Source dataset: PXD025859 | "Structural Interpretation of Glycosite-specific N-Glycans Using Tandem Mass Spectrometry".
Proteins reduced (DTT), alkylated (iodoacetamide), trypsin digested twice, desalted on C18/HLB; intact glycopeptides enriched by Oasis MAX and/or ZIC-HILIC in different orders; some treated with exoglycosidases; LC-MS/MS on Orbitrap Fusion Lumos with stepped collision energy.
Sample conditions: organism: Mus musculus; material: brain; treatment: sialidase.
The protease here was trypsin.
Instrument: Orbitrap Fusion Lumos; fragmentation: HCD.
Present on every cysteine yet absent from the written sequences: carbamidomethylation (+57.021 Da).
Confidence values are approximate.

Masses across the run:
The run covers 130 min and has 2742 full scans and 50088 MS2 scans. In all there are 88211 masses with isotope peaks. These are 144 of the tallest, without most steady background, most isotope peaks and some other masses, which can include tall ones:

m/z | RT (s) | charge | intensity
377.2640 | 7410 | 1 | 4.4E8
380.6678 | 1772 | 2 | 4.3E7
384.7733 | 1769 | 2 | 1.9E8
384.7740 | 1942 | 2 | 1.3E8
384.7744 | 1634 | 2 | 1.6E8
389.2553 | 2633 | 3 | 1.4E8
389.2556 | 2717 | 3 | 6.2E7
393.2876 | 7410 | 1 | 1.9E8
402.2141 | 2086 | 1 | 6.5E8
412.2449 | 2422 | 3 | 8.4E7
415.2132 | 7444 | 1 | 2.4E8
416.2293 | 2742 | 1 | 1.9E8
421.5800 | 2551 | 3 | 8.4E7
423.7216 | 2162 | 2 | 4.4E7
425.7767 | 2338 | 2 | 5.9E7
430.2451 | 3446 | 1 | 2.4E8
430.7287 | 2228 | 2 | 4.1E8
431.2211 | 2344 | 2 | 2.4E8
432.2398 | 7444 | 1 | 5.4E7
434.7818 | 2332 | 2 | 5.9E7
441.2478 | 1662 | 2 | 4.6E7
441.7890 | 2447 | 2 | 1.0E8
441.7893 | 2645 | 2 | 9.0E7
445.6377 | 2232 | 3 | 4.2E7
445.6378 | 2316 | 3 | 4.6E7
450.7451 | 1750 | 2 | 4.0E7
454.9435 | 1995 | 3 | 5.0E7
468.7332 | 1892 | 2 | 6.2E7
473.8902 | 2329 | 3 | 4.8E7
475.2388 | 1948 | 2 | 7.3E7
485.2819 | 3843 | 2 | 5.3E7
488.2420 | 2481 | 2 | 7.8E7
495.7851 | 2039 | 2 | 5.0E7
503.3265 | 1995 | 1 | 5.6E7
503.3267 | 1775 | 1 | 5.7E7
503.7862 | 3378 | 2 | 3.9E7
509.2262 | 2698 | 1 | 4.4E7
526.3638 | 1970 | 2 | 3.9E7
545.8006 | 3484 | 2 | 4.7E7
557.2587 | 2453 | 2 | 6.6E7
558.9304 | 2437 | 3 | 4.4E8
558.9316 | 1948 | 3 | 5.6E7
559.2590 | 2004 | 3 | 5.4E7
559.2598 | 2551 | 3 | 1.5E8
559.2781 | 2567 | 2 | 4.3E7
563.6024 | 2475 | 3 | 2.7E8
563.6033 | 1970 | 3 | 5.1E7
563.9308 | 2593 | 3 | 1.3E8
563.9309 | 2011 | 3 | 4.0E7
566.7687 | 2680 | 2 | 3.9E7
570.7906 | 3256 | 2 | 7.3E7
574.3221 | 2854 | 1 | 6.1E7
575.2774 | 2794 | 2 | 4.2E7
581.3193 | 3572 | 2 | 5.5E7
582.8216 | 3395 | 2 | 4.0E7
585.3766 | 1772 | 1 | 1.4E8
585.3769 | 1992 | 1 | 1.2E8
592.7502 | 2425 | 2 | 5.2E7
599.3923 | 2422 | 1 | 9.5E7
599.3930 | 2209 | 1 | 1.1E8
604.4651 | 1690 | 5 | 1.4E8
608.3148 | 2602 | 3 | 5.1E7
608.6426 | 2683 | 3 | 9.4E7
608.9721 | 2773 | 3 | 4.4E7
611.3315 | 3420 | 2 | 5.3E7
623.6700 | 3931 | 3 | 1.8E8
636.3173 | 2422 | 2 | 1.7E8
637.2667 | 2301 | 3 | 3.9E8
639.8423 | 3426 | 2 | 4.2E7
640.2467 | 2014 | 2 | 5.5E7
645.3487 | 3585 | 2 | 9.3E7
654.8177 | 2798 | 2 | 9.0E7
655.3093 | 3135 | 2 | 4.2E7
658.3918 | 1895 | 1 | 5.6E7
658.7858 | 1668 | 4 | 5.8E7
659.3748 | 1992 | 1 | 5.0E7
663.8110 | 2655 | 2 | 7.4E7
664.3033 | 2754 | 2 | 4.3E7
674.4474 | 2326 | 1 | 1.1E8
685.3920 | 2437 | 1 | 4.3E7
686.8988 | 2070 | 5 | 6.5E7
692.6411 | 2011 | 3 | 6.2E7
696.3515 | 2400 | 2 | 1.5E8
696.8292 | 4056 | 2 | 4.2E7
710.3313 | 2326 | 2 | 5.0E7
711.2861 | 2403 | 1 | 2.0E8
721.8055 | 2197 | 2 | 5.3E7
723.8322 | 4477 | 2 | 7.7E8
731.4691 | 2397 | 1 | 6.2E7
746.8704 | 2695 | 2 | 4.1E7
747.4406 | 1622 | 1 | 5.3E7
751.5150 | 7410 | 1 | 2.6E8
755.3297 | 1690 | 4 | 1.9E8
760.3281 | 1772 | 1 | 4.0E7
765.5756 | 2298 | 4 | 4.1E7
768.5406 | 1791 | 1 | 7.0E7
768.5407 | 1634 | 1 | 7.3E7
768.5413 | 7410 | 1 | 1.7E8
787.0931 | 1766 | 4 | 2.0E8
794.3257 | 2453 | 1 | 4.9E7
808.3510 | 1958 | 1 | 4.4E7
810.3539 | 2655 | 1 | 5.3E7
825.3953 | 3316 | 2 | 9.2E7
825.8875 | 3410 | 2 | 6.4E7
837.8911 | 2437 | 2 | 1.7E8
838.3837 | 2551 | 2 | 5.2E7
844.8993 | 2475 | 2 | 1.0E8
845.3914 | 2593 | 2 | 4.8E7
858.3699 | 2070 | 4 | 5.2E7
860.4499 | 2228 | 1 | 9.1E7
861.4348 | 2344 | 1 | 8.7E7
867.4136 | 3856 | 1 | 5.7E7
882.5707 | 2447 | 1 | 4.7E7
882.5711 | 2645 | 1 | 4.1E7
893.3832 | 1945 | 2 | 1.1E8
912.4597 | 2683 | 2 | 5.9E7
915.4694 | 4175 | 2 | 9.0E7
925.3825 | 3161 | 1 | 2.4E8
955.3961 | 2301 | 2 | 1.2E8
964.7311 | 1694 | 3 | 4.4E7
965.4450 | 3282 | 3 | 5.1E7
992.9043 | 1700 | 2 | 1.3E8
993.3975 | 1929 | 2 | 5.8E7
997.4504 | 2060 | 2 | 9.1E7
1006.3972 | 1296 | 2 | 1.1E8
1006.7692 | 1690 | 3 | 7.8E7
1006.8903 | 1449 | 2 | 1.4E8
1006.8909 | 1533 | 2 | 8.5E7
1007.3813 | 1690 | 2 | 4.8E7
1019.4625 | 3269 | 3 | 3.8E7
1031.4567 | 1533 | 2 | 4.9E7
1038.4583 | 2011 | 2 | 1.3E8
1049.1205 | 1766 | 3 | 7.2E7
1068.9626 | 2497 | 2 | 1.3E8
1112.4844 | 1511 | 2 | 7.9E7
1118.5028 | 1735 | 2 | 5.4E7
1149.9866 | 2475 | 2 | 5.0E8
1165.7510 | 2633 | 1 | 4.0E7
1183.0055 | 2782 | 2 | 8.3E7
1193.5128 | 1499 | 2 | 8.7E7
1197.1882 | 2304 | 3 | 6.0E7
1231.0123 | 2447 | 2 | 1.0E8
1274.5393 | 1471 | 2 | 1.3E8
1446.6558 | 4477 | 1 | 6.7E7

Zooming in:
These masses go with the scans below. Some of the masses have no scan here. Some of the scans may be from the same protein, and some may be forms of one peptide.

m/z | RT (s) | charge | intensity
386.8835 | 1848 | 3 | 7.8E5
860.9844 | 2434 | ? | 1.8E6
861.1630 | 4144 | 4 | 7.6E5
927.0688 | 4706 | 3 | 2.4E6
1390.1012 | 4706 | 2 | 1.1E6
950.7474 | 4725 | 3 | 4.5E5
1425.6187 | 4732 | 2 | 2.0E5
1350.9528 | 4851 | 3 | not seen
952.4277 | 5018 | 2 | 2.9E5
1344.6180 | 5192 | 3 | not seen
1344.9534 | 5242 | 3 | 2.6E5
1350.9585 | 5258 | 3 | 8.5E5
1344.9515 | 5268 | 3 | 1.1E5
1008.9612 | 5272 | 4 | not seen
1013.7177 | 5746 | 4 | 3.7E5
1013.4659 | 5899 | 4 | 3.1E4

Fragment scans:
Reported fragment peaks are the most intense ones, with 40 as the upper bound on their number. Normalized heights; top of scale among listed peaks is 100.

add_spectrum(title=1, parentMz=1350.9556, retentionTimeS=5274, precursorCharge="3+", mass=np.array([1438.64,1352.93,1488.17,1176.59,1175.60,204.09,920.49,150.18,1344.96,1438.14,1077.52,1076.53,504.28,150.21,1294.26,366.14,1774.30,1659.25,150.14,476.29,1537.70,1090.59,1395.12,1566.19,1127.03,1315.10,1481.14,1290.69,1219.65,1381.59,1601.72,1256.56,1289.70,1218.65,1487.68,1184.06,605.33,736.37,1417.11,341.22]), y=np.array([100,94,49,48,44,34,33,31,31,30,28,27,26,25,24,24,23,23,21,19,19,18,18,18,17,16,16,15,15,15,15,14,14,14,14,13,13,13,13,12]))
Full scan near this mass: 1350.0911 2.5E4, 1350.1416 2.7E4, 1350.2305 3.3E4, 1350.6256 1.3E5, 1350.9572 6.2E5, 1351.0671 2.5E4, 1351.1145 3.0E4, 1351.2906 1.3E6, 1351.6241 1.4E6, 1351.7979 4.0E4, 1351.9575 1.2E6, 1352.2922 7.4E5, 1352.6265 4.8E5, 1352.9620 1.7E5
Ions assigned:
y6	736.37
y8 +AL	920.49
y10 +GI	1090.59
y12 +GA	1218.65
y13 +A	1289.70
y22(2+)	1127.03
y23(2+) +N	1184.06
y25(2+) +DF	1315.10
y26(2+) +C	1395.12
y27(2+) +S	1438.64
y28(2+) +V	1488.17
y31(2+) +DQV	1659.25
y33(2+) +TE	1774.30
y35(3+) +GY	1256.56
y36(3+) +L	1294.26
b4	341.22
b5 +Y	504.28
b6 +T	605.33
b10	1076.53
b11 +V	1175.60
b14 +SCD	1537.70
b25(2+)	1381.59
b26(2+) +A	1417.11
b28(2+) +GA	1481.14
b30(2+) +GI	1566.19
b31(2+) +A	1601.72
a5	476.29
precursor-H2O(3+)	1344.96
b11 isotope	1176.59
y12 isotope	1219.65
Leading candidate: GILGYTEDQVVSCDFNSN(deam)SHSSTFDAGAGIALNDNFVK (prob. 65%); or GILGYTEDQVVSCDFN(deam)SNSHSSTFDAGAGIALNDNFVK (prob. 15%)
Positional isomers that this scan does not fully resolve.

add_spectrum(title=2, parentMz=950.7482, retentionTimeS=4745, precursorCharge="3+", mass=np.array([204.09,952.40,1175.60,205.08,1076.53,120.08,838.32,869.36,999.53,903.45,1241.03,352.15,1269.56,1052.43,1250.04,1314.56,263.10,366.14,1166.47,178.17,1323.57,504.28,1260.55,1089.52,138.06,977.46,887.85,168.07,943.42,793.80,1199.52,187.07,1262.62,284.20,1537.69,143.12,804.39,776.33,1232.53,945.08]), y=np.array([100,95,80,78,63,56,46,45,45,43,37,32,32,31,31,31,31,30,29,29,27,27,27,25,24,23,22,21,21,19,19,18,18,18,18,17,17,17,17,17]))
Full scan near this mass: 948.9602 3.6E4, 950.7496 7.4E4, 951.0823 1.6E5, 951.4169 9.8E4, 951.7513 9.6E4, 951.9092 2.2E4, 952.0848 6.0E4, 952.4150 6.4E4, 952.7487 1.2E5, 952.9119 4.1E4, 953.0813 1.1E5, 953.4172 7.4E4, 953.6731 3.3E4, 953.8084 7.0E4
Ions assigned:
y2 +DA	205.08
y3 +F	352.15
y10	1052.43
y11 +N	1166.47
y15(2+)	838.32
y16(2+) +V	887.85
b3 +GIL	284.20
b5 +GY	504.28
b9	977.46
b10 +V	1076.53
b11 +V	1175.60
b12 +S	1262.62
b14 +CD	1537.69
b22(2+)	1199.52
b23(2+) +T	1250.04
b24(2+) +F	1323.57
y2-H2O	187.07
b23-H2O(2+)	1241.03
b24-H2O(2+)	1314.56
a2	143.12
DF internal	263.10
immonium F	120.08
Leading candidate: GILGYTEDQVVSCDFNSNSHSSTFDA (prob. 90%)

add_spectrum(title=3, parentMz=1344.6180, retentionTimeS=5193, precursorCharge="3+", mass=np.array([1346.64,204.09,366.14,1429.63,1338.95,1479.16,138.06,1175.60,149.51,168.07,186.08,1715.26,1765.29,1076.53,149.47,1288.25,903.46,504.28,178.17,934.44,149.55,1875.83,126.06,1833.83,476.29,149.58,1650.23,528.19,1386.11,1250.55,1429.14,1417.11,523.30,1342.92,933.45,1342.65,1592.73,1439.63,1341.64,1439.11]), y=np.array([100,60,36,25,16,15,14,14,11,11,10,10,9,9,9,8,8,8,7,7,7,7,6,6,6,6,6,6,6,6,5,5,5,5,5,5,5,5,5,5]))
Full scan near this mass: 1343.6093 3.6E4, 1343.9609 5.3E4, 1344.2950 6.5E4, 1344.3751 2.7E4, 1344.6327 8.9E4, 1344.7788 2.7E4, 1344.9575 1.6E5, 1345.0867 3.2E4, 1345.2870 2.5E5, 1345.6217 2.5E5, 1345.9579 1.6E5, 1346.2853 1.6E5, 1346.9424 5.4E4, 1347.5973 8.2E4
Ions assigned: none made
Leading candidate: no reliable match

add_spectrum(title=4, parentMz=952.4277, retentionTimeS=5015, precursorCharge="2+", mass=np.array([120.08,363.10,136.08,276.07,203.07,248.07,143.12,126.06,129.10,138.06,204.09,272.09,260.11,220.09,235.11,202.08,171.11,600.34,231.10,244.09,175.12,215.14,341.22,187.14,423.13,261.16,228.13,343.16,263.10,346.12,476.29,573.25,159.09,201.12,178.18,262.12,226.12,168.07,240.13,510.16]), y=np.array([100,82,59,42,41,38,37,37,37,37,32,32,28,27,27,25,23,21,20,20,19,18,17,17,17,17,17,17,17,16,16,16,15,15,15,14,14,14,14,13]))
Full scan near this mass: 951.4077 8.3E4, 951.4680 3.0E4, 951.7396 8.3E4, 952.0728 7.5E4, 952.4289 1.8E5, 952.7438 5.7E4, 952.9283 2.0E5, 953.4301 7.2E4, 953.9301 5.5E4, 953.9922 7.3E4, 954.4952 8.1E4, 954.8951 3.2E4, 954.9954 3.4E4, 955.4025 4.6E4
Ions assigned:
y2 +NS	220.09
b2 +GI	171.11
b4 +LG	341.22
y2-H2O	202.08
y2-NH3	203.07
a2	143.12
DQV internal	343.16
TED internal	346.12
SCD internal	363.10
CDF internal	423.13
SCDF internal	510.16
immonium F	120.08
immonium Y	136.08
Leading candidate: GILGYTEDQVVSCDFNS (prob. 50%)

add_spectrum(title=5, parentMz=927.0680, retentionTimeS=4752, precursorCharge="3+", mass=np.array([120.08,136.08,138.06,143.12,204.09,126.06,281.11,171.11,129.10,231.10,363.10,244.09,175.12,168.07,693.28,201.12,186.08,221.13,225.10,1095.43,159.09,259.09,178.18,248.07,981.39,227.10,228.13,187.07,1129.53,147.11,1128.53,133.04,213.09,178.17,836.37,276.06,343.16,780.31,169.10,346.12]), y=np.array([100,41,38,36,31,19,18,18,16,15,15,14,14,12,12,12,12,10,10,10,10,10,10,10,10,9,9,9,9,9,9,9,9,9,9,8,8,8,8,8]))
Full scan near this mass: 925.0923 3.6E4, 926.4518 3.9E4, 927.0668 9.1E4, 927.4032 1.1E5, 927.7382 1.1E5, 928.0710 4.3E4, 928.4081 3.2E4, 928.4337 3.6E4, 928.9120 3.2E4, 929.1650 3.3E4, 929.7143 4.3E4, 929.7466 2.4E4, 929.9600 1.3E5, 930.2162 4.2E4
Relative to scan 2, this peptide measures about 71.04 Da lighter. Moved by the same mass: that scan's y3 to 281.11 (y2 here), y10 to 981.39 (y9 here), y11 to 1095.43 (y10 here).
Ions assigned:
y2 +FD	281.11
y6	693.28
y7 +S	780.31
y9 +SN	981.39
y10 +N	1095.43
b2 +GI	171.11
a2	143.12
DQV internal	343.16
TED internal	346.12
SCD internal	363.10
immonium F	120.08
immonium C(cam)	133.04
immonium Y	136.08
Leading candidate: GILGYTEDQVVSCDFNSNSHSSTFD (prob. 90%)

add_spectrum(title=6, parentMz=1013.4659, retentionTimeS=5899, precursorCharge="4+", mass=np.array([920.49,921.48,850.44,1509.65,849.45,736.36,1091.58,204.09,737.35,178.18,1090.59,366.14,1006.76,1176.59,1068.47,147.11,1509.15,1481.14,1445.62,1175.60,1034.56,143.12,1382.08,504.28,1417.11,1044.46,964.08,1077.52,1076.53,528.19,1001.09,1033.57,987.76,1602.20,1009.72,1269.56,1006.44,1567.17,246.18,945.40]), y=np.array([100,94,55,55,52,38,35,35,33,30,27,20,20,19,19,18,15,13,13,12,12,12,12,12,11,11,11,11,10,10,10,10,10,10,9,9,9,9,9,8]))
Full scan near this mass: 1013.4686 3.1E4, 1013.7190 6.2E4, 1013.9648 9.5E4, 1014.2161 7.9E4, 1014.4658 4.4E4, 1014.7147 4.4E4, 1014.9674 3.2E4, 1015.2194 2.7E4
Ions assigned:
y1 +K	147.11
y2 +V	246.18
y6	736.36
y7 +L	849.45
y8 +A	920.49
y9 +I	1033.57
y10 +G	1090.59
b5	504.28
b10	1076.53
b11 +V	1175.60
b26(2+)	1417.11
b27(2+) +G	1445.62
b28(2+) +A	1481.14
b29(2+) +G	1509.65
a2	143.12
Leading candidate: GILGYTEDQVVSCDFN(deam)SNSHSSTFDAGAGIALNDNFVK (prob. 25%); or GILGYTEDQVVSCDFNSN(deam)SHSSTFDAGAGIALNDNFVK (prob. 25%); or GILGYTEDQ(deam)VVSCDFNSNSHSSTFDAGAGIALNDNFVK (prob. 20%)
Positional isomers that this scan does not fully resolve.

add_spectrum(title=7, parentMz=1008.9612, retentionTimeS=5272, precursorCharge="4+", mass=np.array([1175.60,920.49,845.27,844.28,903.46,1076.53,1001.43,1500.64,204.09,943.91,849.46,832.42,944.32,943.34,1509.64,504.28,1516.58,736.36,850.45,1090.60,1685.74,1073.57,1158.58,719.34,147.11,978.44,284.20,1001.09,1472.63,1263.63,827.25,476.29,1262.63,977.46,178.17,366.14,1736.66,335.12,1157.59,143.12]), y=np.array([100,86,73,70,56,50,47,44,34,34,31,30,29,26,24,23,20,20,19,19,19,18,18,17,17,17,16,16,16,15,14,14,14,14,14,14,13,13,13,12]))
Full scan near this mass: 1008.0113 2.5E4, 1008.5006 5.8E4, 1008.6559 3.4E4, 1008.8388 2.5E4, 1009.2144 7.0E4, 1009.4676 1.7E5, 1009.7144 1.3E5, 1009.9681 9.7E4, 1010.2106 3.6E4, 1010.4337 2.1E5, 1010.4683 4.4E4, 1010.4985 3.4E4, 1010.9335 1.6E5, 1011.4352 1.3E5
Ions assigned:
y1 +K	147.11
y6	736.36
y7 +L	849.46
y8 +A	920.49
y10 +GI	1090.60
b3 +GIL	284.20
b5 +GY	504.28
b9	977.46
b10 +V	1076.53
b11 +V	1175.60
b12 +S	1262.63
b29(2+)	1500.64
y6-NH3	719.34
y7-NH3	832.42
y8-NH3	903.46
y10-NH3	1073.57
b11-H2O	1157.59
b11-NH3	1158.58
a2	143.12
a5	476.29
b12 isotope	1263.63
Leading candidate: GILGYTEDQVVSCDFN(-nh3)SNSHSSTFDAGAGIALNDNFVK (prob. 15%); or GILGYTEDQVVSCDFNSN(-nh3)SHSSTFDAGAGIALNDNFVK (prob. 15%)
Positional isomers that this scan does not fully resolve.

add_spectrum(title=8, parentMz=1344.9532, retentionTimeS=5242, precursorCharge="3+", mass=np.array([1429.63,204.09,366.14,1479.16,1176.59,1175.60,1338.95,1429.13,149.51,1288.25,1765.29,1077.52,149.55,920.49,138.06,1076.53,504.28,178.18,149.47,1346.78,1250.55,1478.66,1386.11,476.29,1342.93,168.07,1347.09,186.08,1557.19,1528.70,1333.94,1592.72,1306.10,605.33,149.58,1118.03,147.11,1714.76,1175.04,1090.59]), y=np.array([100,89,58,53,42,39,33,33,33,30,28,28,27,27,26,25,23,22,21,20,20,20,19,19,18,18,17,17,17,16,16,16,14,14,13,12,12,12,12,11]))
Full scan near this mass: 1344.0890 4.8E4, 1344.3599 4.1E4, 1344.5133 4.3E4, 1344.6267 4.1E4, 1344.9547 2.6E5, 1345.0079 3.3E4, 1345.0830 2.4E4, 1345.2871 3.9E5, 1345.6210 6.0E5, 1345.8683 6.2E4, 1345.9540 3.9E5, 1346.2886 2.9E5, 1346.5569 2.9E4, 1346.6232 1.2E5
Ions assigned:
y1 +K	147.11
y8	920.49
y10 +GI	1090.59
y22(2+)	1118.03
y23(2+) +N	1175.04
y25(2+) +DF	1306.10
y26(2+) +C	1386.11
y27(2+) +S	1429.63
y28(2+) +V	1479.16
y29(2+) +V	1528.70
y32(2+) +EDQ	1714.76
y33(2+) +T	1765.29
y35(3+) +GY	1250.55
y36(3+) +L	1288.25
b5	504.28
b6 +T	605.33
b10	1076.53
b11 +V	1175.60
b30(2+)	1557.19
b31(2+) +A	1592.72
a5	476.29
precursor-H2O(3+)	1338.95
b11 isotope	1176.59
Leading candidate: GILGYTEDQVVSCDFNSN(-nh3)SHSSTFDAGAGIALNDNFVK (prob. 25%); or GILGYTEDQVVSCDFN(-nh3)SNSHSSTFDAGAGIALNDNFVK (prob. 5%)
Positional isomers that this scan does not fully resolve.

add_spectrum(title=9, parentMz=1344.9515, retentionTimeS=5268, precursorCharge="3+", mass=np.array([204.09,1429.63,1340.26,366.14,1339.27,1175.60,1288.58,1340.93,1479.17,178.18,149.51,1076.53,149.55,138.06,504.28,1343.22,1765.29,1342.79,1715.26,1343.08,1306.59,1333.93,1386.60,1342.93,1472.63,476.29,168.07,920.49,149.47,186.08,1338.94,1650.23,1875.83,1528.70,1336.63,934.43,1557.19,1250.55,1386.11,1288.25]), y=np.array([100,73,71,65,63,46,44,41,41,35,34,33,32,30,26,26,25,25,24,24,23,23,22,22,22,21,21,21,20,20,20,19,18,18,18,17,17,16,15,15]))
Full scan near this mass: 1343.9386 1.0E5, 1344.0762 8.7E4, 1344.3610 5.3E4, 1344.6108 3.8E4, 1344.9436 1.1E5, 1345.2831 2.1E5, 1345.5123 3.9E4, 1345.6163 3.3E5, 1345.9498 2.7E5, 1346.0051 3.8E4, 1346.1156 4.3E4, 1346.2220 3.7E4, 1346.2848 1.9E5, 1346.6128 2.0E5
Ions assigned:
y8	920.49
y26(2+)	1386.11
y27(2+) +S	1429.63
y28(2+) +V	1479.17
y29(2+) +V	1528.70
y31(2+) +DQ	1650.23
y33(2+) +TE	1765.29
y35(3+) +GY	1250.55
y36(3+) +L	1288.25
b5	504.28
b10	1076.53
b11 +V	1175.60
b30(2+)	1557.19
a5	476.29
precursor-H2O(3+)	1338.94
precursor-NH3(3+)	1339.27
y36(3+) isotope	1288.58
Leading candidate: GILGYTEDQVVSCDFNSN(-nh3)SHSSTFDAGAGIALNDNFVK (prob. 15%); or GILGYTEDQVVSCDFN(-nh3)SNSHSSTFDAGAGIALNDNFVK (prob. 15%)
Positional isomers that this scan does not fully resolve.

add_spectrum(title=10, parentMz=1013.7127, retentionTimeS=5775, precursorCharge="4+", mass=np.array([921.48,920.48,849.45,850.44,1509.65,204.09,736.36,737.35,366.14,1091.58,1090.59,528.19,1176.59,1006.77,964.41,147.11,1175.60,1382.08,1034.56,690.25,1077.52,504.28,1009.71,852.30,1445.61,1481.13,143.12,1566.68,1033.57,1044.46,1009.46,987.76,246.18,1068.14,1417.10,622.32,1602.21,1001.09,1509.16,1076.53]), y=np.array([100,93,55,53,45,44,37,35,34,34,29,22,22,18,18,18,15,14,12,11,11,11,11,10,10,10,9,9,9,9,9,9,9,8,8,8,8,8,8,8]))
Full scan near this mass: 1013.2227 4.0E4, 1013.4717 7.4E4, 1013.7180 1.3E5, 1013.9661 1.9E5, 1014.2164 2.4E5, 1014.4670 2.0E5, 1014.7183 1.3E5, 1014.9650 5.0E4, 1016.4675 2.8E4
Ions assigned:
y1 +K	147.11
y2 +V	246.18
y5 +DNF	622.32
y6 +N(deam)	737.35
y7 +L	850.44
y8 +A	921.48
y9 +I	1034.56
y10 +G	1091.58
y30(2+)	1602.21
b5	504.28
b10	1076.53
b11 +V	1175.60
b26(2+)	1417.10
b27(2+) +G	1445.61
b28(2+) +A	1481.13
b29(2+) +G	1509.65
a2	143.12
precursor-NH3(4+)	1009.46
precursor-NH3(4+) isotope	1009.71
Leading candidate: GILGYTEDQVVSCDFN(deam)SNSHSSTFDAGAGIALN(deam)DNFVK (prob. 20%); or GILGYTEDQVVSCDFNSN(deam)SHSSTFDAGAGIALN(deam)DNFVK (prob. 20%); or GILGYTEDQVVSCDFN(deam)SN(deam)SHSSTFDAGAGIALNDNFVK (prob. 15%); or GILGYTEDQ(deam)VVSCDFNSNSHSSTFDAGAGIALN(deam)DNFVK (prob. 5%)
Positional isomers that this scan does not fully resolve.

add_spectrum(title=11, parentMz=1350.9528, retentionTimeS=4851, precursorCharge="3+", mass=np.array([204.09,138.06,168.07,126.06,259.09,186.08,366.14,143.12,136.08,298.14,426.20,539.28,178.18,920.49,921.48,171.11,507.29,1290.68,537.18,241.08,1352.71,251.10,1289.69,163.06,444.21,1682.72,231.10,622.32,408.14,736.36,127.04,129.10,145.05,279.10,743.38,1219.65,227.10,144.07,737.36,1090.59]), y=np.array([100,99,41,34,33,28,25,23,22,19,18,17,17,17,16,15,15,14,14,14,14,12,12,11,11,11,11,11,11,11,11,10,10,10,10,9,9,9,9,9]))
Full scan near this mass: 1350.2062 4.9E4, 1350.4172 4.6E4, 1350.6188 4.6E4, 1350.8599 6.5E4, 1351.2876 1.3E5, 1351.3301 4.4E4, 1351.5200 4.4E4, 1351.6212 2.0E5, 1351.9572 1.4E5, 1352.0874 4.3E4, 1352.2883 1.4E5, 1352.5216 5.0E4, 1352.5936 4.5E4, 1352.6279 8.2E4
Ions assigned:
y4	507.29
y5 +D	622.32
y6 +N(deam)	737.36
y8 +AL	921.48
y12	1219.65
y13 +A	1290.68
b2 +GI	171.11
y1-H2O	129.10
a2	143.12
immonium Y	136.08
Leading candidate: GILGYTEDQVVSCDFNSNSHSSTFDAGAGIALN(deam)DNFVK (prob. 45%)

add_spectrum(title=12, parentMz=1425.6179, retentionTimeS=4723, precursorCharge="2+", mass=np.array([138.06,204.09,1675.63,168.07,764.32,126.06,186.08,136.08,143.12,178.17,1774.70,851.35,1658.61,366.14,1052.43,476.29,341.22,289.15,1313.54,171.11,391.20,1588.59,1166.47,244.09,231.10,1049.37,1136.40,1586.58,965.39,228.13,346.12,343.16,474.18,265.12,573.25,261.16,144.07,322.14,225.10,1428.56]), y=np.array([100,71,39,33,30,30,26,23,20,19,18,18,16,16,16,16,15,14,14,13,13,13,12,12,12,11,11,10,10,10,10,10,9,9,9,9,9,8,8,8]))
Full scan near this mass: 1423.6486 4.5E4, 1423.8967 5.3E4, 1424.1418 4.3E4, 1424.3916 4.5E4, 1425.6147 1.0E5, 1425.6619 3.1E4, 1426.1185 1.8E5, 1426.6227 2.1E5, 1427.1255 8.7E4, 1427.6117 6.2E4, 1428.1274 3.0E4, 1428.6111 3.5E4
Against scan 5, this peptide measures about 71.04 Da heavier. Recurring here: that scan's b2. Moved by the same mass: that scan's y6 to 764.32 (y7 here), y7 to 851.35 (y8 here), y9 to 1052.43 (y10 here), y10 to 1166.47 (y11 here).
Ions assigned:
y7	764.32
y8 +S	851.35
y9 +N	965.39
y10 +S	1052.43
y11 +N	1166.47
y12 +F	1313.54
y13 +D	1428.56
y14 +C	1588.59
y15 +S	1675.63
y16 +V	1774.70
b2 +GI	171.11
b4 +LG	341.22
y15-NH3	1658.61
a2	143.12
GYT internal	322.14
DQV internal	343.16
TED internal	346.12
TEDQ internal	474.18
immonium Y	136.08
Leading candidate: GILGYTEDQVVSCDFNSNSHSSTFDA (prob. 90%)

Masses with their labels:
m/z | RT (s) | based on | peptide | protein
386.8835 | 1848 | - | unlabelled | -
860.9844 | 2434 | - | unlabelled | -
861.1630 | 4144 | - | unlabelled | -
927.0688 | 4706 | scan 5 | GILGYTEDQVVSCDFNSNSHSSTFD | Gapdh
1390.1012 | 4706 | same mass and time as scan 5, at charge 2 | GILGYTEDQVVSCDFNSNSHSSTFD | Gapdh
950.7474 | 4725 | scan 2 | GILGYTEDQVVSCDFNSNSHSSTFDA | Gapdh
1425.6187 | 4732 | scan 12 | GILGYTEDQVVSCDFNSNSHSSTFDA | Gapdh
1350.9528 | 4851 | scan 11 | GILGYTEDQVVSCDFNSNSHSSTFDAGAGIALN(deam)DNFVK (only a guess) | Gapdh, if the peptide is right
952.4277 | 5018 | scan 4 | GILGYTEDQVVSCDFNS (only a guess) | Gapdh, if the peptide is right
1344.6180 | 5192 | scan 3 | unlabelled | -
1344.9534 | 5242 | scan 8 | GILGYTEDQVVSCDFNSN(-nh3)SHSSTFDAGAGIALNDNFVK (only a guess) | Gapdh, if the peptide is right
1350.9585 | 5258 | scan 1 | GILGYTEDQVVSCDFNSN(deam)SHSSTFDAGAGIALNDNFVK (uncertain) | Gapdh, if the peptide is right
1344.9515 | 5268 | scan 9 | GILGYTEDQVVSCDFNSN(-nh3)SHSSTFDAGAGIALNDNFVK (only a guess) | Gapdh, if the peptide is right
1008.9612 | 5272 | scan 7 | GILGYTEDQVVSCDFN(-nh3)SNSHSSTFDAGAGIALNDNFVK (only a guess) | Gapdh, if the peptide is right
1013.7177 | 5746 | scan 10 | GILGYTEDQVVSCDFN(deam)SNSHSSTFDAGAGIALN(deam)DNFVK (only a guess) | Gapdh, if the peptide is right
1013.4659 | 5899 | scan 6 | GILGYTEDQVVSCDFN(deam)SNSHSSTFDAGAGIALNDNFVK (only a guess) | Gapdh, if the peptide is right

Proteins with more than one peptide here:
- Scans 2, 5 and 12: 2 peptides of Glyceraldehyde-3-phosphate dehydrogenase (Gapdh, P16858). These scans cover residues 270-295 of its 333 residues. Scans 1, 4, 6, 7, 8, 9, 10 and 11 may belong here too.